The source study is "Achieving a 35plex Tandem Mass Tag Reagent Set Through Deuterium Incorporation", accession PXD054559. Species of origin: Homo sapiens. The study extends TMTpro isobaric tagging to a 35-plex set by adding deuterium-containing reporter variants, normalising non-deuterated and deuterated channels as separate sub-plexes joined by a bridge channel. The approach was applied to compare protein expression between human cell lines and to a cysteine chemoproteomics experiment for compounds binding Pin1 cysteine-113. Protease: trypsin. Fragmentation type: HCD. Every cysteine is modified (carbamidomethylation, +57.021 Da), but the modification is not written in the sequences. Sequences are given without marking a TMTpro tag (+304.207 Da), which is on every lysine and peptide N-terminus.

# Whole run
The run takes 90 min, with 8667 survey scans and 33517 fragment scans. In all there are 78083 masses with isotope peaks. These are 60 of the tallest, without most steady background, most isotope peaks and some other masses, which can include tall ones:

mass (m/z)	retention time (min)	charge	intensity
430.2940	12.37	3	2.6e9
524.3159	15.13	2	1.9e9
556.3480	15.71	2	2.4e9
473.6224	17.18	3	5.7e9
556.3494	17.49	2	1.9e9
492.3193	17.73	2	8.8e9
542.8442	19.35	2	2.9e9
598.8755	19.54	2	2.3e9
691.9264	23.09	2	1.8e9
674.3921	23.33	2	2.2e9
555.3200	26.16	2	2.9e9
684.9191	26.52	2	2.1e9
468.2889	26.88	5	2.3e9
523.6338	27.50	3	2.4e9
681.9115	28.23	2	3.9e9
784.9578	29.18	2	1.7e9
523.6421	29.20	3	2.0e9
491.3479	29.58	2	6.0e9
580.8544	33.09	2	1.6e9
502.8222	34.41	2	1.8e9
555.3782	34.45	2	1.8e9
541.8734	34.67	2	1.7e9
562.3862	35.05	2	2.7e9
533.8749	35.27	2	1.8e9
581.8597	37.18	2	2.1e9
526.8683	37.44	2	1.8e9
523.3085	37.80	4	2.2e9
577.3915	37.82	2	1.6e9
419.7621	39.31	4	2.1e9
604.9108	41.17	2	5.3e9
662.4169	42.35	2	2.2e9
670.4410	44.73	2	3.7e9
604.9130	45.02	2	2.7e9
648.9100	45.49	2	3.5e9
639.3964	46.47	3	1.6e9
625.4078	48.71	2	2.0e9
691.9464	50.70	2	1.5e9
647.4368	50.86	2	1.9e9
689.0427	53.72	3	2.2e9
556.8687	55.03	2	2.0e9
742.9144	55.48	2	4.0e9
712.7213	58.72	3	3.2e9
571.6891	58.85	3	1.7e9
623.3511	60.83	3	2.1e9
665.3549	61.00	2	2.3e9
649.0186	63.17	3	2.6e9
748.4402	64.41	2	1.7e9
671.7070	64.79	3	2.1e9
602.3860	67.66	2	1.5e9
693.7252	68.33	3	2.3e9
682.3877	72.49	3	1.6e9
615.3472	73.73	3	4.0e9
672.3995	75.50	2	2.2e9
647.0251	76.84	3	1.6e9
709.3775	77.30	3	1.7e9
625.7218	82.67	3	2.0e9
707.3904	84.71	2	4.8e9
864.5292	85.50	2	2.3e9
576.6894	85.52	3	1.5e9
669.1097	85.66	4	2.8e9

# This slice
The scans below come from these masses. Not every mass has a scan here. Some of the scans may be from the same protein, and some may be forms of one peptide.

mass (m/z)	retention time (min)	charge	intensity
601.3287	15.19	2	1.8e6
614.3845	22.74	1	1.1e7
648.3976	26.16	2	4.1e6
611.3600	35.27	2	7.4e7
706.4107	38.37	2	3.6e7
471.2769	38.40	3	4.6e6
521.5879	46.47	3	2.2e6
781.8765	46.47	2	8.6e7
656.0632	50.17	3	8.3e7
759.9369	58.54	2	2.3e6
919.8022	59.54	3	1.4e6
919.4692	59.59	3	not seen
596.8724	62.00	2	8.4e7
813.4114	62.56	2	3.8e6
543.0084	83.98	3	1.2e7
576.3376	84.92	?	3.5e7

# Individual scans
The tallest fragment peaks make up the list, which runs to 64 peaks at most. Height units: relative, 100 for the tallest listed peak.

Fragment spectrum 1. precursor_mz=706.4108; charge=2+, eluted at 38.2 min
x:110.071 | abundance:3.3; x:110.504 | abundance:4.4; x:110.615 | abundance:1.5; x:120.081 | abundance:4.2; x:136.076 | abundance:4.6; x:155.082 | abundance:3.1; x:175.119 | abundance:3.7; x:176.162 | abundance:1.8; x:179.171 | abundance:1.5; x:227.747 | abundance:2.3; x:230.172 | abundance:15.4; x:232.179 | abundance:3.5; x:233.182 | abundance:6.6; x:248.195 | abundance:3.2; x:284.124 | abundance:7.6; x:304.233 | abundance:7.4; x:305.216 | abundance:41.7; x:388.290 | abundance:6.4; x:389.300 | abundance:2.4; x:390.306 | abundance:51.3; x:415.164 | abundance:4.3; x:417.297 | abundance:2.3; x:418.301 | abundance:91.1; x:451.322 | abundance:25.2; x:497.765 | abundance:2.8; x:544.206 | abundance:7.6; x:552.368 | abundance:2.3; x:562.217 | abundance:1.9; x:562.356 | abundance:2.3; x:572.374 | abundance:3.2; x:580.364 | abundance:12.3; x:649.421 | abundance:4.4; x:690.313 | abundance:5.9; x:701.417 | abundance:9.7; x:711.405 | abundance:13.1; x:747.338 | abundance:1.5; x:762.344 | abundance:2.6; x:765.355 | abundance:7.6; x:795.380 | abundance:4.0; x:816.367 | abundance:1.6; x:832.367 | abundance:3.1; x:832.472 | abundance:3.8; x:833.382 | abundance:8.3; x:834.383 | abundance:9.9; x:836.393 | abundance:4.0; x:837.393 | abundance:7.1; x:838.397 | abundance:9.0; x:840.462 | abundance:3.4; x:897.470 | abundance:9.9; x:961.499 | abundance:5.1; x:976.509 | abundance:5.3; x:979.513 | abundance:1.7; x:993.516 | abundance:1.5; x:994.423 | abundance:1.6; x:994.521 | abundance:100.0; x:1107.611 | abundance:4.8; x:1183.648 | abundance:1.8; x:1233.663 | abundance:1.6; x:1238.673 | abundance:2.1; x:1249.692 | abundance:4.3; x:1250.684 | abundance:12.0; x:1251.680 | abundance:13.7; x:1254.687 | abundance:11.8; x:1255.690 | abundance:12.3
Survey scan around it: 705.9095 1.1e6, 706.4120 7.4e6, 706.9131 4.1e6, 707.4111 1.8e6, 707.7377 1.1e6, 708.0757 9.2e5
Shortlist:
- LPGEMEK: near certain, 99%
Assigned peaks: y1 +K = 451.322, y2 +E = 580.364, y3 +M = 711.405, y5 +GE = 897.470, y6 +P = 994.521, y6^2 = 497.765, b1 +L = 418.301, b3 +PG = 572.374, b4 +E = 701.417, b6 +ME = 961.499, y2-18 = 562.356, y6-18 = 976.509, a1 = 390.306, int PG = 155.082, int PGE = 284.124, int PGEM = 415.164, int PGEME = 544.206, intact tag = 305.216

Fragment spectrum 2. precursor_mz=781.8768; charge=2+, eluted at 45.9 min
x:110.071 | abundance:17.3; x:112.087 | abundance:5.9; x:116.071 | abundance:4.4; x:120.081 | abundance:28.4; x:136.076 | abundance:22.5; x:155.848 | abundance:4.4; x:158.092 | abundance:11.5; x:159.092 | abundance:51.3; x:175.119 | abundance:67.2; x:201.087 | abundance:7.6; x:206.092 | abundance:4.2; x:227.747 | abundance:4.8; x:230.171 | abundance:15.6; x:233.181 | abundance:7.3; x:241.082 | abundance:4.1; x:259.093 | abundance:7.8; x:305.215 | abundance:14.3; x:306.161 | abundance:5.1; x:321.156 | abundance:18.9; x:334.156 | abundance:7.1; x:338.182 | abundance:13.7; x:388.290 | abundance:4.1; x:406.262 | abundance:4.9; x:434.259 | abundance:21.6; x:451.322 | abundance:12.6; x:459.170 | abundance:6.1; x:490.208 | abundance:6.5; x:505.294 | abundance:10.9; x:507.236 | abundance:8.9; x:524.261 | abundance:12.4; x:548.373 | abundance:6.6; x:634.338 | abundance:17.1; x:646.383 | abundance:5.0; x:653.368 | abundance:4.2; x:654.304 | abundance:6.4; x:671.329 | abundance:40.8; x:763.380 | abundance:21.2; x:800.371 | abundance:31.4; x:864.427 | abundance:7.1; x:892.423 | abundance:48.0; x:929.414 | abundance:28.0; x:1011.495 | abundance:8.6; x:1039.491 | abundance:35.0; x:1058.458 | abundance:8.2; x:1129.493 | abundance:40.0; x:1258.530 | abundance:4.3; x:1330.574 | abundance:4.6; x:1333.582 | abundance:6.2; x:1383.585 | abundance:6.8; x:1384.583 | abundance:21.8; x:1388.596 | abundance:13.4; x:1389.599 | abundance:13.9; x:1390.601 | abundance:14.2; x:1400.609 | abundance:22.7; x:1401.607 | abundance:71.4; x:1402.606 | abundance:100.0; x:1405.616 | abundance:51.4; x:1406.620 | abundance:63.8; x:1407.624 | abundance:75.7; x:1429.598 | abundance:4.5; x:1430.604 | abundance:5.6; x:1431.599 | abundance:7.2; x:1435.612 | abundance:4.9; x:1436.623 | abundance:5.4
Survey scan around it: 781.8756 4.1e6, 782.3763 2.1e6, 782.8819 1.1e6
Shortlist:
- EAEEEFWYR: near certain, 99%
Assigned peaks: y1 +R = 175.119, y2 +Y = 338.182, y3 +W = 524.261, y4 +F = 671.329, y5 +E = 800.371, y6 +E = 929.414, y7 +E = 1058.458, y8 +A = 1129.493, b1 +E = 434.259, b2 +A = 505.294, b3 +E = 634.338, b4 +E = 763.380, b5 +E = 892.423, b6 +F = 1039.491, y1-17 = 158.092, y2-17 = 321.156, y3-17 = 507.236, y4-17 = 654.304, a1 = 406.262, a5 = 864.427, a6 = 1011.495, int AE = 201.087, int EE-18 = 241.082, int EE = 259.093, int FW-28 = 306.161, int FW = 334.156, int AEEE = 459.170, imm R-17 = 112.087, imm F = 120.081, imm Y = 136.076, imm W = 159.092, intact tag = 305.215

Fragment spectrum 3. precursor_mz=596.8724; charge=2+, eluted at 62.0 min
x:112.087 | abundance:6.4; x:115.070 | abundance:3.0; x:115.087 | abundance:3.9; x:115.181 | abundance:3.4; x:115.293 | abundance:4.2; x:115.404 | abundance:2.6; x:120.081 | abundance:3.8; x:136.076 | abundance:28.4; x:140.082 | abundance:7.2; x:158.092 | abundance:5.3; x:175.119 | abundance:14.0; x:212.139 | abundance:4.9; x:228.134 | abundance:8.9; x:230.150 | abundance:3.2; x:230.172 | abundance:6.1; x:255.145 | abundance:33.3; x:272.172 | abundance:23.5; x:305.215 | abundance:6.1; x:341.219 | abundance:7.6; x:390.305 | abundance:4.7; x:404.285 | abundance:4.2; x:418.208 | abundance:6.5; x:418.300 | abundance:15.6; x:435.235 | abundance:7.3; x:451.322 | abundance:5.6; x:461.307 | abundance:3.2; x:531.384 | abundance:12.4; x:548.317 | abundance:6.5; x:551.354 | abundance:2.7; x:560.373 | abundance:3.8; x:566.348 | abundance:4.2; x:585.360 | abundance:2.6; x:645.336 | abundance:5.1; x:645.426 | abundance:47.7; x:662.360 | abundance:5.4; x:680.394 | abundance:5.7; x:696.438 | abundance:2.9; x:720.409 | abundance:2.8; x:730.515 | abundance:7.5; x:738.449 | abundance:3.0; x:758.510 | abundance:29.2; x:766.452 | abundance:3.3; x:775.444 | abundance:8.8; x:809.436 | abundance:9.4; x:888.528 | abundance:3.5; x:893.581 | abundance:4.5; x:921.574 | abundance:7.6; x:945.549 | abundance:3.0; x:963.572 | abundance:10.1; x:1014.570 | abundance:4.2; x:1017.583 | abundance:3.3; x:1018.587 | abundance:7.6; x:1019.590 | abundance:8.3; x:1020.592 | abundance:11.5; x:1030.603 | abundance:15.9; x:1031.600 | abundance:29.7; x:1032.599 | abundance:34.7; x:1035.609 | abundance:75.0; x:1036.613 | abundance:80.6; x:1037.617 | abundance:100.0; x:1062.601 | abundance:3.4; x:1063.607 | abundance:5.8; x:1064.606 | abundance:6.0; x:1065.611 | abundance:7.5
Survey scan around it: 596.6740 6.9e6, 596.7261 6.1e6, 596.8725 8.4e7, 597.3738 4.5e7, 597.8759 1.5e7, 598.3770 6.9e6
Shortlist:
- LLNLYPR: near certain, 99%
Assigned peaks: y1 +R = 175.119, y2 +P = 272.172, y3 +Y = 435.235, y4 +L = 548.317, y5 +N = 662.360, y6 +L = 775.444, b1 +L = 418.300, b2 +L = 531.384, b3 +N = 645.426, b4 +L = 758.510, b5 +Y = 921.574, y1-17 = 158.092, y2-17 = 255.145, y3-17 = 418.208, y5-17 = 645.336, a1 = 390.305, a4 = 730.515, a5 = 893.581, int LNL = 341.219, imm R-17 = 112.087, imm Y = 136.076, intact tag = 305.215

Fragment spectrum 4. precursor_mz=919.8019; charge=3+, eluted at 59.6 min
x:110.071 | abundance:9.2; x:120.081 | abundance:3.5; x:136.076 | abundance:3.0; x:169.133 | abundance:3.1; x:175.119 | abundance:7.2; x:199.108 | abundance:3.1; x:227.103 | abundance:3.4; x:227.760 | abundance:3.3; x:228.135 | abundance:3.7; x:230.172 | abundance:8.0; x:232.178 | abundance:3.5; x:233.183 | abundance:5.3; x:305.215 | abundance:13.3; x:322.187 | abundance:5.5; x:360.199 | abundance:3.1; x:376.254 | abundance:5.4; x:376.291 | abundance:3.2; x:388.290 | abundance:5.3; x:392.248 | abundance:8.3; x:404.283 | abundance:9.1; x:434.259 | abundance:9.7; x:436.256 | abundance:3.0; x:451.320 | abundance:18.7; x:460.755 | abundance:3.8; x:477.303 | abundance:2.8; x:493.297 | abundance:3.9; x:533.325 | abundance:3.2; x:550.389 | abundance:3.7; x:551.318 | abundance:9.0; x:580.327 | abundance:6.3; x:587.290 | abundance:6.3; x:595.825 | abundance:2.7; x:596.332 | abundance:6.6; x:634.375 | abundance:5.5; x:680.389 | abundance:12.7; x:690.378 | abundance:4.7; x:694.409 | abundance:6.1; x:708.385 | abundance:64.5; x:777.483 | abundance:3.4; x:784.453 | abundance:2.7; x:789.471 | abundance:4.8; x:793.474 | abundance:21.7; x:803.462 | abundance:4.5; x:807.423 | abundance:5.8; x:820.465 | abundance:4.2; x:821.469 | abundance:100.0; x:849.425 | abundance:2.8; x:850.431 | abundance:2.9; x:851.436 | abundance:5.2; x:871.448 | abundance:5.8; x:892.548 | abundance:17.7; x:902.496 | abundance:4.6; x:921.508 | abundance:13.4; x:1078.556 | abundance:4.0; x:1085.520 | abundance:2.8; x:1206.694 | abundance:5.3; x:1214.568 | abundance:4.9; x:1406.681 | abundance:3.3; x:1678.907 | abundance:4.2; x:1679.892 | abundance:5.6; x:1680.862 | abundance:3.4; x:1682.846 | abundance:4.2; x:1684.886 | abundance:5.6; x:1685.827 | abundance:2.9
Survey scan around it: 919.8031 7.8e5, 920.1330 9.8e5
Shortlist:
- VM(ox)PSDLNLMADNSQPENEK picked at isotope +1: likely, 65%
- something unlisted: long shot, 35%
Assigned peaks: y1 +K = 451.320, y3 +NE = 694.409, y5^2 +PE = 460.755, b1 +V = 404.283, b2 +M(ox) = 551.318, b5 +PSD = 850.431, y5-18 = 902.496, a1 = 376.291, intact tag = 305.215, b5+i = 851.436

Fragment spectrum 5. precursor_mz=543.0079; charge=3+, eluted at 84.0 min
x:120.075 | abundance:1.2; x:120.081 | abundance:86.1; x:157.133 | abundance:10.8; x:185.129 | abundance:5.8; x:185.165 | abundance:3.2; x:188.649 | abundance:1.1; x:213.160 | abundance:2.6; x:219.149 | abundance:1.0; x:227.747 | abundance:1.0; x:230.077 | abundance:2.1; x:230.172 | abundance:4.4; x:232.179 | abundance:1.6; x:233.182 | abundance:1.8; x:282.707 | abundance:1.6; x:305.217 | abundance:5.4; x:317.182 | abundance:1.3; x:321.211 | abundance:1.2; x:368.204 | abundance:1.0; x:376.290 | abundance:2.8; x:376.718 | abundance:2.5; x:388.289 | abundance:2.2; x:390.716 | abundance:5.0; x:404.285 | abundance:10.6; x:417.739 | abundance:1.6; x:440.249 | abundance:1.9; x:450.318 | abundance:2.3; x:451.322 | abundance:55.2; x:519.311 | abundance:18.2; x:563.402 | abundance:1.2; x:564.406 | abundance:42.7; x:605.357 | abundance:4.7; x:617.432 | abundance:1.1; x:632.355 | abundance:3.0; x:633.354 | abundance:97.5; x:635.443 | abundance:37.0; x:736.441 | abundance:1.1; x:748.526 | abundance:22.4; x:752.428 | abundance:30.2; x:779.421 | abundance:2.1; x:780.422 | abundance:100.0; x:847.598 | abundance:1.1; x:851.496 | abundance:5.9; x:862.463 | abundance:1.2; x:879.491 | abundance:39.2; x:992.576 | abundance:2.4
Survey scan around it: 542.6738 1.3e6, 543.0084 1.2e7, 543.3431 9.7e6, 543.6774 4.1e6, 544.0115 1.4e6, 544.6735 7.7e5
Shortlist:
- VDNFVIALK: near certain, 99%
Assigned peaks: y1 +K = 451.322, y2 +L = 564.406, y2^2 = 282.707, y3 +A = 635.443, y4 +I = 748.526, y5 +V = 847.598, b1 +V = 404.285, b2 +D = 519.311, b3 +N = 633.354, b4 +F = 780.422, b5 +V = 879.491, b6 +I = 992.576, y3-18 = 617.432, b5-17 = 862.463, a1 = 376.290, a3 = 605.357, a4 = 752.428, a5 = 851.496, int IA-28 = 157.133, int IA = 185.129, int VI-28 = 185.165, int VI = 213.160, int DN = 230.077, imm F = 120.081, intact tag = 305.217

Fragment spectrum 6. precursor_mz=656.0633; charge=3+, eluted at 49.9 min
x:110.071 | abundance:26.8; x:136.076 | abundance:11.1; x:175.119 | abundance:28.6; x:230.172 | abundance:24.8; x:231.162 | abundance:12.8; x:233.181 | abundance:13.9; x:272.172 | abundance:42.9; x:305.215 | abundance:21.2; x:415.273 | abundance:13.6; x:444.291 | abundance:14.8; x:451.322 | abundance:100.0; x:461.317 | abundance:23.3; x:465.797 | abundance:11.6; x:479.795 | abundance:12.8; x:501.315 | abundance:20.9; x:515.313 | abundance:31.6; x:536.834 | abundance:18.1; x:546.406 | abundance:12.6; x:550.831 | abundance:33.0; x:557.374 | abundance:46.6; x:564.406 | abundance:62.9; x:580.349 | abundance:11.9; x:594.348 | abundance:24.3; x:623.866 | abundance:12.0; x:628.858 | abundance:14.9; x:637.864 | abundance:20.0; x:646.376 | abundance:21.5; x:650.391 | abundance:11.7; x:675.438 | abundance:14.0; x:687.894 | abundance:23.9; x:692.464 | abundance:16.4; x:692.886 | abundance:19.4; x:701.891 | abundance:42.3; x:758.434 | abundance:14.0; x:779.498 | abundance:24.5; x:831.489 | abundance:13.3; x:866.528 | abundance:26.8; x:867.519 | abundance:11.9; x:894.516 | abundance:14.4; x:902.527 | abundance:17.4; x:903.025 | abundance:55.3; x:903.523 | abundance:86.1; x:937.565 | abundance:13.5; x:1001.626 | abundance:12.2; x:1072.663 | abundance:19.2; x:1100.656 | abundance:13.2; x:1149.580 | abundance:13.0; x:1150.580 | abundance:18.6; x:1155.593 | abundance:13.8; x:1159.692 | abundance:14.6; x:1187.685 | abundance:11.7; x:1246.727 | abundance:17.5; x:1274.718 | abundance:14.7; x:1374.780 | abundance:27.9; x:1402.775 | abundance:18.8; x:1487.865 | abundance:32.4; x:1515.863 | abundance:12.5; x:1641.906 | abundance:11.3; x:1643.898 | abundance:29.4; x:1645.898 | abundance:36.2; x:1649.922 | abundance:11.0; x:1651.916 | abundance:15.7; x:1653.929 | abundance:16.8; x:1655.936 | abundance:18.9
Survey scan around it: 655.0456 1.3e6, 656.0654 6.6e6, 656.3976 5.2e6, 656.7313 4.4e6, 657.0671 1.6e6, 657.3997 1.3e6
Shortlist:
- RIPWTAASSQLK: near certain, 99%
Assigned peaks: y1 +K = 451.322, y2 +L = 564.406, y3 +Q = 692.464, y4 +S = 779.498, y5 +S = 866.528, y6 +A = 937.565, b1 +R = 461.317, b1^2 = 231.162, b5^2 = 479.795, b6^2 +A = 515.313, b7 +A = 1100.656, b7^2 = 550.831, b8 +S = 1187.685, b8^2 = 594.348, b9 +S = 1274.718, b9^2 = 637.864, b10 +Q = 1402.775, b10^2 = 701.891, b11 +L = 1515.863, b11^2 = 758.434, y3-17 = 675.438, y10-18 = 1374.780, y10-18^2 = 687.894, y11-18 = 1487.865, b2-17 = 557.374, b9-18^2 = 628.858, b10-18^2 = 692.886, a2 = 546.406, a7 = 1072.663, a8 = 1159.692, a9 = 1246.727, precursor-17^3 = 650.391, intact tag = 305.215

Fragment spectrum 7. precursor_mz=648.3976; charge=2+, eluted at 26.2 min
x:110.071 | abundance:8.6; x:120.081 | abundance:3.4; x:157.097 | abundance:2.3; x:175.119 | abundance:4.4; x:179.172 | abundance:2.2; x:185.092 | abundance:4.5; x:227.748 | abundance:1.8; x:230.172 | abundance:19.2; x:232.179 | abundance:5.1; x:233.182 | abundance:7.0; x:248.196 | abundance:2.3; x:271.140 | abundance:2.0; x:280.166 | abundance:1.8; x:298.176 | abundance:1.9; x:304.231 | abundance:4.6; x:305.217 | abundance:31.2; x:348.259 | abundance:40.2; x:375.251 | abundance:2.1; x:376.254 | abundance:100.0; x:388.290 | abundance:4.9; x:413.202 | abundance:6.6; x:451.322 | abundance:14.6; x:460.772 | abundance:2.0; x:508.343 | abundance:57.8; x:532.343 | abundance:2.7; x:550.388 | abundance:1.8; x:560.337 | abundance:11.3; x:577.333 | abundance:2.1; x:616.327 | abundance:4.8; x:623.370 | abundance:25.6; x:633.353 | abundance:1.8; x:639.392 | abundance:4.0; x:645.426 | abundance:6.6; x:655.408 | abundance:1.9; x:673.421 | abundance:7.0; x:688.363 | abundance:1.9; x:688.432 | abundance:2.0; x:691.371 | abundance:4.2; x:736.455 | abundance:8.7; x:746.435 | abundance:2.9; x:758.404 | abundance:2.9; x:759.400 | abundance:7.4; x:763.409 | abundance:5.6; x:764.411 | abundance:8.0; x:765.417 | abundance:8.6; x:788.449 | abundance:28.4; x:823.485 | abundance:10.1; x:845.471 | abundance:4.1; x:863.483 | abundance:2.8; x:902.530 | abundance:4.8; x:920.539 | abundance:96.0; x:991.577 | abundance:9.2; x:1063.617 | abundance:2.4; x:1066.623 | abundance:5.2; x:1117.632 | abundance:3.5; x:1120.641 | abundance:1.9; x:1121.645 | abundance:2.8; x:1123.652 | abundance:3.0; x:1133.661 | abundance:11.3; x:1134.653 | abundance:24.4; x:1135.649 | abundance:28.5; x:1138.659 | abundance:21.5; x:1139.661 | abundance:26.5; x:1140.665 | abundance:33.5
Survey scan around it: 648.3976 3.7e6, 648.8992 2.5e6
Shortlist:
- APSIDGK: near certain, 99%
Assigned peaks: y1 +K = 451.322, y2 +G = 508.343, y3 +D = 623.370, y4 +I = 736.455, y5 +S = 823.485, y6 +P = 920.539, y6^2 = 460.772, b1 +A = 376.254, b3 +PS = 560.337, b4 +I = 673.421, b5 +D = 788.449, b6 +G = 845.471, y6-18 = 902.530, b4-18 = 655.408, a1 = 348.259, a3 = 532.343, a4 = 645.426, precursor-18^2 = 639.392, int PS-28 = 157.097, int PS = 185.092, int PSI-18 = 280.166, int PSI = 298.176, int PSID = 413.202, intact tag = 305.217

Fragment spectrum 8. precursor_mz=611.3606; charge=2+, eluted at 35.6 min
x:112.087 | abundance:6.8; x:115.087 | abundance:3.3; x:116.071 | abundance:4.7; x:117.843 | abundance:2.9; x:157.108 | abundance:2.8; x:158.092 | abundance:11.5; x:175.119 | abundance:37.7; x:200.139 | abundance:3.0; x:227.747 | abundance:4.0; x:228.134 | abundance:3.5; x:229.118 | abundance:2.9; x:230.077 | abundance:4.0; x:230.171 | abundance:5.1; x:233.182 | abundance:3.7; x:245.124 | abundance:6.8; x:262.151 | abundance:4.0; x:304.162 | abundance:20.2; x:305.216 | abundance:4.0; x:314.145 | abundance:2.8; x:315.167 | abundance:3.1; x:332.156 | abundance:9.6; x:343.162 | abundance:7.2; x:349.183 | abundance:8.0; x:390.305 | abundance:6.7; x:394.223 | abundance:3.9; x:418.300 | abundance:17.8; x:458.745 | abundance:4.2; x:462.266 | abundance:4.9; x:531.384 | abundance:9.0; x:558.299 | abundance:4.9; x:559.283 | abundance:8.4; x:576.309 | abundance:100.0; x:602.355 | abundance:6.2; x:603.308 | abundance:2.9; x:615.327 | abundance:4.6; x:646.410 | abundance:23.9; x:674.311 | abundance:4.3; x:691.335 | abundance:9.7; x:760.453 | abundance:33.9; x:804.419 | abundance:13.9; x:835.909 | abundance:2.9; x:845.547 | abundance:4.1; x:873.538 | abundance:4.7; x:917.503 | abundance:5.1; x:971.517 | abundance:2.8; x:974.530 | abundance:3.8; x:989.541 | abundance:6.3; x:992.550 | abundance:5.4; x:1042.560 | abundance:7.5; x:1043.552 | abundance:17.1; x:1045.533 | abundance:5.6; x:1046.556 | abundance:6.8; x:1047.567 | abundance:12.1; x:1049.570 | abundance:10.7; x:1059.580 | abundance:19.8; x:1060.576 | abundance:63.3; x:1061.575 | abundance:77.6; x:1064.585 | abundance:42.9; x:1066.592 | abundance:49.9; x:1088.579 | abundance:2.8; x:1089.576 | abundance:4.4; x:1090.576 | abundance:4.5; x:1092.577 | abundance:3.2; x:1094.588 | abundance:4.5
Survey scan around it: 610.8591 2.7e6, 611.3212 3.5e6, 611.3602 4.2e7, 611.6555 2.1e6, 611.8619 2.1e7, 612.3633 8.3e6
Shortlist:
- LIDNISSR: near certain, 99%
Assigned peaks: y1 +R = 175.119, y2 +S = 262.151, y3 +S = 349.183, y4 +I = 462.266, y5 +N = 576.309, y6 +D = 691.335, y7 +I = 804.419, b1 +L = 418.300, b2 +I = 531.384, b3 +D = 646.410, b4 +N = 760.453, b5 +I = 873.538, y1-18 = 157.108, y1-17 = 158.092, y2-17 = 245.124, y3-17 = 332.156, y5-18 = 558.299, y5-17 = 559.283, y6-17 = 674.311, a1 = 390.305, a5 = 845.547, precursor-18^2 = 602.355, int NI-28 = 200.139, int NI = 228.134, int ID = 229.118, int DN = 230.077, int NIS = 315.167, int IDN = 343.162, imm R-17 = 112.087, intact tag = 305.216

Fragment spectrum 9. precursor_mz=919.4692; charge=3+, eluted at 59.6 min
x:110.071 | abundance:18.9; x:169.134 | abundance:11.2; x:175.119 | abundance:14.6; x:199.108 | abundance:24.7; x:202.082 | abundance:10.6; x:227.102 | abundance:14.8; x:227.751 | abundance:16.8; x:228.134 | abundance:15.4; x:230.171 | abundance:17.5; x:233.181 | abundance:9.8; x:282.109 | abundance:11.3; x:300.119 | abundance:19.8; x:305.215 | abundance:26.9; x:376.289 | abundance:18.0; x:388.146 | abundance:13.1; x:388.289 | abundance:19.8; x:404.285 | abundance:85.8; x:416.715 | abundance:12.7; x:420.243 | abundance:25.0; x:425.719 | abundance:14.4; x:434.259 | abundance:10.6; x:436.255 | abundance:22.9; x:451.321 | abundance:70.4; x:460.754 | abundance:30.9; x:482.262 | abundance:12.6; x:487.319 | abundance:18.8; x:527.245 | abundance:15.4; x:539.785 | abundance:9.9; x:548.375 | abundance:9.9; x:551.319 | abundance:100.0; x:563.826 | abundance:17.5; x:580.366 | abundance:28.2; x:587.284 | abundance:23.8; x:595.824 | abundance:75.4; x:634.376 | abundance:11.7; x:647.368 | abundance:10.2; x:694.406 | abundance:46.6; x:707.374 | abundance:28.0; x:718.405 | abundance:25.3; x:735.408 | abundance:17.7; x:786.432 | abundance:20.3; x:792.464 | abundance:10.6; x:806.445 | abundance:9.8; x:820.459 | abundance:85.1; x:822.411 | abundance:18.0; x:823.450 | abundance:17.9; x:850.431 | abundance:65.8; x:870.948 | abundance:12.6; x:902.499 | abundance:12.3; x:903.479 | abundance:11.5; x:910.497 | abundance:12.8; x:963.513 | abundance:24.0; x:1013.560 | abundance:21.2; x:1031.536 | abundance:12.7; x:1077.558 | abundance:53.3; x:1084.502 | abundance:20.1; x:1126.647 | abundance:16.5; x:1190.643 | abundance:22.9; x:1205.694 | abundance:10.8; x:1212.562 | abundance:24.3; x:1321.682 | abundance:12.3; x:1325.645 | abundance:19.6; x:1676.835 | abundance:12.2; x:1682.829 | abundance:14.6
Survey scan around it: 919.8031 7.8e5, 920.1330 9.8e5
Shortlist:
- VM(ox)PSDLNLMADNSQPENEK: very likely, 90%
Assigned peaks: y1 +K = 451.321, y2 +E = 580.366, y3 +N = 694.406, y4 +E = 823.450, y5^2 +P = 460.754, b1 +V = 404.285, b2 +M(ox) = 551.319, b4 +PS = 735.408, b5 +D = 850.431, b6 +L = 963.513, b7 +N = 1077.558, b8 +L = 1190.643, b9 +M = 1321.682, y5-18 = 902.499, y5-17 = 903.479, y6-17 = 1031.536, b2-64 = 487.319, b5-64 = 786.432, b7-64 = 1013.560, b8-64 = 1126.647, a1 = 376.289, int PE-28 = 199.108, int NS = 202.082, int PE = 227.102, int LN = 228.134, int PSD-18 = 282.109, int PSD = 300.119, int ADNS = 388.146, int PSDLN = 527.245, intact tag = 305.215

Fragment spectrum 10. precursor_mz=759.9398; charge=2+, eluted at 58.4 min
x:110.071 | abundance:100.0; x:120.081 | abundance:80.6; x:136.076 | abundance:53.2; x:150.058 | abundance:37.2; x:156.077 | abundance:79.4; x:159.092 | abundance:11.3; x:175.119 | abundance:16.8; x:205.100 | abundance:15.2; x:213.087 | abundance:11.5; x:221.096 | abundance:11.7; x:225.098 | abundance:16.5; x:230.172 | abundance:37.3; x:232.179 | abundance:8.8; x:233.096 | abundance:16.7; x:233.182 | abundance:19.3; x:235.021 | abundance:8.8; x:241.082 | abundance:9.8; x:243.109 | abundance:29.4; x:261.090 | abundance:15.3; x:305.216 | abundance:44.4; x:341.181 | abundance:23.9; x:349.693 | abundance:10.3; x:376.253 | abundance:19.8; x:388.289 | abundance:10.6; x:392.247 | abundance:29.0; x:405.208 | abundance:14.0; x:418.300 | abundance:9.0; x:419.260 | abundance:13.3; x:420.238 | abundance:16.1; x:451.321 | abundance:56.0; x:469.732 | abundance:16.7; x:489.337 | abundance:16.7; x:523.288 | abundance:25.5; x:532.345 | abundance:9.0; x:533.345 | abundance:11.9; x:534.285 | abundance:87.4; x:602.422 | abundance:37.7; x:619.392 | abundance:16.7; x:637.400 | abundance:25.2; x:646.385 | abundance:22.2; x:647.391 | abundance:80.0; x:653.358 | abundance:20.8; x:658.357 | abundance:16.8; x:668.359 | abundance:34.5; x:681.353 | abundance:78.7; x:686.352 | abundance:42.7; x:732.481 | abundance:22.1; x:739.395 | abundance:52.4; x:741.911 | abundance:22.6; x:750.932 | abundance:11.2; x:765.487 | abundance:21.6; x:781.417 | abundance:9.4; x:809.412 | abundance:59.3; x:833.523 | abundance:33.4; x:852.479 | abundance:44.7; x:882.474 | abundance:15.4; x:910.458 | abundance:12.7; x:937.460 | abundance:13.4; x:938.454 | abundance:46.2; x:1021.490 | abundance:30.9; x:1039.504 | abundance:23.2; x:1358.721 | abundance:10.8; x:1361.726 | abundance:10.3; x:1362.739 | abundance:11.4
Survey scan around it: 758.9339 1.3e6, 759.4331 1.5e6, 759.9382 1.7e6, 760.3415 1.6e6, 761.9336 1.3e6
Shortlist:
- SMYPVWK: very likely, 95%
Assigned peaks: y1 +K = 451.321, y2 +W = 637.400, y4 +PV = 833.523, b1 +S = 392.247, b2 +M = 523.288, b3 +Y = 686.352, b5 +PV = 882.474, y2-18 = 619.392, a3 = 658.357, precursor-18^2 = 750.932, imm Y = 136.076, imm W = 159.092, intact tag = 305.216

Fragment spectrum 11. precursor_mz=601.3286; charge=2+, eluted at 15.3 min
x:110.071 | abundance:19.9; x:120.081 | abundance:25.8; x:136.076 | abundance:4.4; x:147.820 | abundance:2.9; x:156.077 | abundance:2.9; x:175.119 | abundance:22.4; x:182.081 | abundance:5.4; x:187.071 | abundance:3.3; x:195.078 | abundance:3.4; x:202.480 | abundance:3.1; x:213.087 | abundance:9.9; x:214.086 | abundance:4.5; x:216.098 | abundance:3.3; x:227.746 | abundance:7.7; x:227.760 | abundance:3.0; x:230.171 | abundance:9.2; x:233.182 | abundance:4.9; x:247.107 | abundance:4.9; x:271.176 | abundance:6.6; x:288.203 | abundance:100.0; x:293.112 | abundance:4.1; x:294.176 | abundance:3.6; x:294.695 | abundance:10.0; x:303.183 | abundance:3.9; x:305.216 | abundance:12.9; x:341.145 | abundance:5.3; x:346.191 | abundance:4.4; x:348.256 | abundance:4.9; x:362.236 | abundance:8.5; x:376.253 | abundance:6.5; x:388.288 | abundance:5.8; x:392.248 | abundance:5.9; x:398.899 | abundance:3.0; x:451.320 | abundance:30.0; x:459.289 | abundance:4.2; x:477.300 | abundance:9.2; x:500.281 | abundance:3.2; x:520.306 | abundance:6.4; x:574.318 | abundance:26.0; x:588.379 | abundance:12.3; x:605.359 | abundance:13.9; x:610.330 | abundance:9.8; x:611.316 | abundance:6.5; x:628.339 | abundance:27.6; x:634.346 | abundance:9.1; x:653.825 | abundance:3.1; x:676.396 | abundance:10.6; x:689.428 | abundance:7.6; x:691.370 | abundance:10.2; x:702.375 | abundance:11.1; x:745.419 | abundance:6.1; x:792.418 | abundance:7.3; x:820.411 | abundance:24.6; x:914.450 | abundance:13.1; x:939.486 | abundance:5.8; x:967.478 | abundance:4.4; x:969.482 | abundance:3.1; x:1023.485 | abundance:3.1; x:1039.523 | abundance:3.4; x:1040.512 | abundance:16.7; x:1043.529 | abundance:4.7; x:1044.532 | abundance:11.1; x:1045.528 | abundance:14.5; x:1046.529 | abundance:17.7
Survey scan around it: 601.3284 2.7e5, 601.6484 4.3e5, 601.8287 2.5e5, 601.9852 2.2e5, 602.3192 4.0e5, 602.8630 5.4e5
Shortlist:
- GPDQPDLR: near certain, 98%
Assigned peaks: y1 +R = 175.119, y2 +L = 288.203, y4 +PD = 500.281, y5 +Q = 628.339, b1 +G = 362.236, b2 +P = 459.289, b3 +D = 574.318, b4 +Q = 702.375, b6 +PD = 914.450, y2-17 = 271.176, y5-18 = 610.330, y5-17 = 611.316, int PDQ = 341.145, intact tag = 305.216

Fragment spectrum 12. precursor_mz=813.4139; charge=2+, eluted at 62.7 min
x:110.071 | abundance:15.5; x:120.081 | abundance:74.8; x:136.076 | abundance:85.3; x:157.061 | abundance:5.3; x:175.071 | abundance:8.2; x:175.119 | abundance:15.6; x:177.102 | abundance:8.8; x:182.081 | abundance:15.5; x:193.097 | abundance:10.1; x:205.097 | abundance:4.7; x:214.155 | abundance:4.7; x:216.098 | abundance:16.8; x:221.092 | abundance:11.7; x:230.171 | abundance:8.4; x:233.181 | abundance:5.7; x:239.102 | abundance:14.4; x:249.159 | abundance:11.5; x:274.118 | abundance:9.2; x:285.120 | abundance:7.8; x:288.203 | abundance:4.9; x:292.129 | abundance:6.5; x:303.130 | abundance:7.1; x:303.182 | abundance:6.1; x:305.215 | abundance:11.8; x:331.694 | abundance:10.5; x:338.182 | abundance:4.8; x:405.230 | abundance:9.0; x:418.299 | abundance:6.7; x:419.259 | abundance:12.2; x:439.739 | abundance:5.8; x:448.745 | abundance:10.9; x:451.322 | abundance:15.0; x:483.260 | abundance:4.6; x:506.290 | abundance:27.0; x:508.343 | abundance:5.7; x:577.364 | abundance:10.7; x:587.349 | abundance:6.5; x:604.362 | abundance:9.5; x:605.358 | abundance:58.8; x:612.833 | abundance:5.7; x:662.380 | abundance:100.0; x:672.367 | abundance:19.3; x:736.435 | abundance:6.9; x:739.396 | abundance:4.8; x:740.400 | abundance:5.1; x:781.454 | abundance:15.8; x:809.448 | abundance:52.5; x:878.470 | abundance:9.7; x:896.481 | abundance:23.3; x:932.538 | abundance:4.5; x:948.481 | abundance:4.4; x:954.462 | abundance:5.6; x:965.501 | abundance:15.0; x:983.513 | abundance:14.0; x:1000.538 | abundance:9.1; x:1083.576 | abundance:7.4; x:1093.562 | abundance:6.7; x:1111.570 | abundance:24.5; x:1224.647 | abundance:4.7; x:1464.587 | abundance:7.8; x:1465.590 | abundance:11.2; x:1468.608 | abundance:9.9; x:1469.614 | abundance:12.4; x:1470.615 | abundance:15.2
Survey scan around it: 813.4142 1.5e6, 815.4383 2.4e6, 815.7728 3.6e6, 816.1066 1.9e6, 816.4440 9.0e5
Shortlist:
- NSVGFSSQLYGY: near certain, 99%
Assigned peaks: y1 +Y = 182.081, y2 +G = 239.102, b1 +N = 419.259, b2 +S = 506.290, b3 +V = 605.358, b4 +G = 662.380, b5 +F = 809.448, b6 +S = 896.481, b7 +S = 983.513, b8 +Q = 1111.570, b9 +L = 1224.647, y2-18 = 221.092, b3-18 = 587.349, b6-18 = 878.470, b7-18 = 965.501, b8-18 = 1093.562, a3 = 577.364, a5 = 781.454, a8 = 1083.576, int SS-18 = 157.061, int SS = 175.071, int GF-28 = 177.102, int GF = 205.097, int SQ = 216.098, int GFS-18 = 274.118, int SSQ-18 = 285.120, int GFS = 292.129, int SSQ = 303.130, imm F = 120.081, imm Y = 136.076, intact tag = 305.215

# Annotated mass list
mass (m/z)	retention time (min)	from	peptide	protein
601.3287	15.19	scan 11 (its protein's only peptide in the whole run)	GPDQPDLR	IGHMBP2 (rests on one peptide)
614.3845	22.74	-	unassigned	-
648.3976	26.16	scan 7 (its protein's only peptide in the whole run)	APSIDGK	BRD8 (rests on one peptide)
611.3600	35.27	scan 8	LIDNISSR	MRPS27
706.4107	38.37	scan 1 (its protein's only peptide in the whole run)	LPGEMEK	LYPLAL1 (rests on one peptide)
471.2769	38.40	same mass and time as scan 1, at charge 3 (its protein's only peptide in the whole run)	LPGEMEK	LYPLAL1 (rests on one peptide)
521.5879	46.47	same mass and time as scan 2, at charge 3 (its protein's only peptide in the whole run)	EAEEEFWYR	NDUFB9 (rests on one peptide)
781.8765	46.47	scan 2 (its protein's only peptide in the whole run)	EAEEEFWYR	NDUFB9 (rests on one peptide)
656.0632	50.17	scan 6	RIPWTAASSQLK	SLIRP
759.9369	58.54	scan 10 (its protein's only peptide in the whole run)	SMYPVWK	FCHSD2 (rests on one peptide)
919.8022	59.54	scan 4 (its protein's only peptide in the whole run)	VM(ox)PSDLNLMADNSQPENEK picked at isotope +1 (uncertain)	FOXK2, if the peptide is right (rests on one peptide)
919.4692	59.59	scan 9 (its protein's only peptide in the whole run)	VM(ox)PSDLNLMADNSQPENEK	FOXK2 (rests on one peptide)
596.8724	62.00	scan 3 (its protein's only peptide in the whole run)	LLNLYPR	DPYSL5 (rests on one peptide)
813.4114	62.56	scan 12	NSVGFSSQLYGY	MRPS27
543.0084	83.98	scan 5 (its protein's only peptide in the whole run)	VDNFVIALK	RIC1 (rests on one peptide)
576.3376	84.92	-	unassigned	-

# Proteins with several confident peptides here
- Scans 8 and 12: 2 peptides of Small ribosomal subunit protein mS27 (MRPS27, Q92552). These scans cover residues 75-82 and 217-228 of its 414 residues.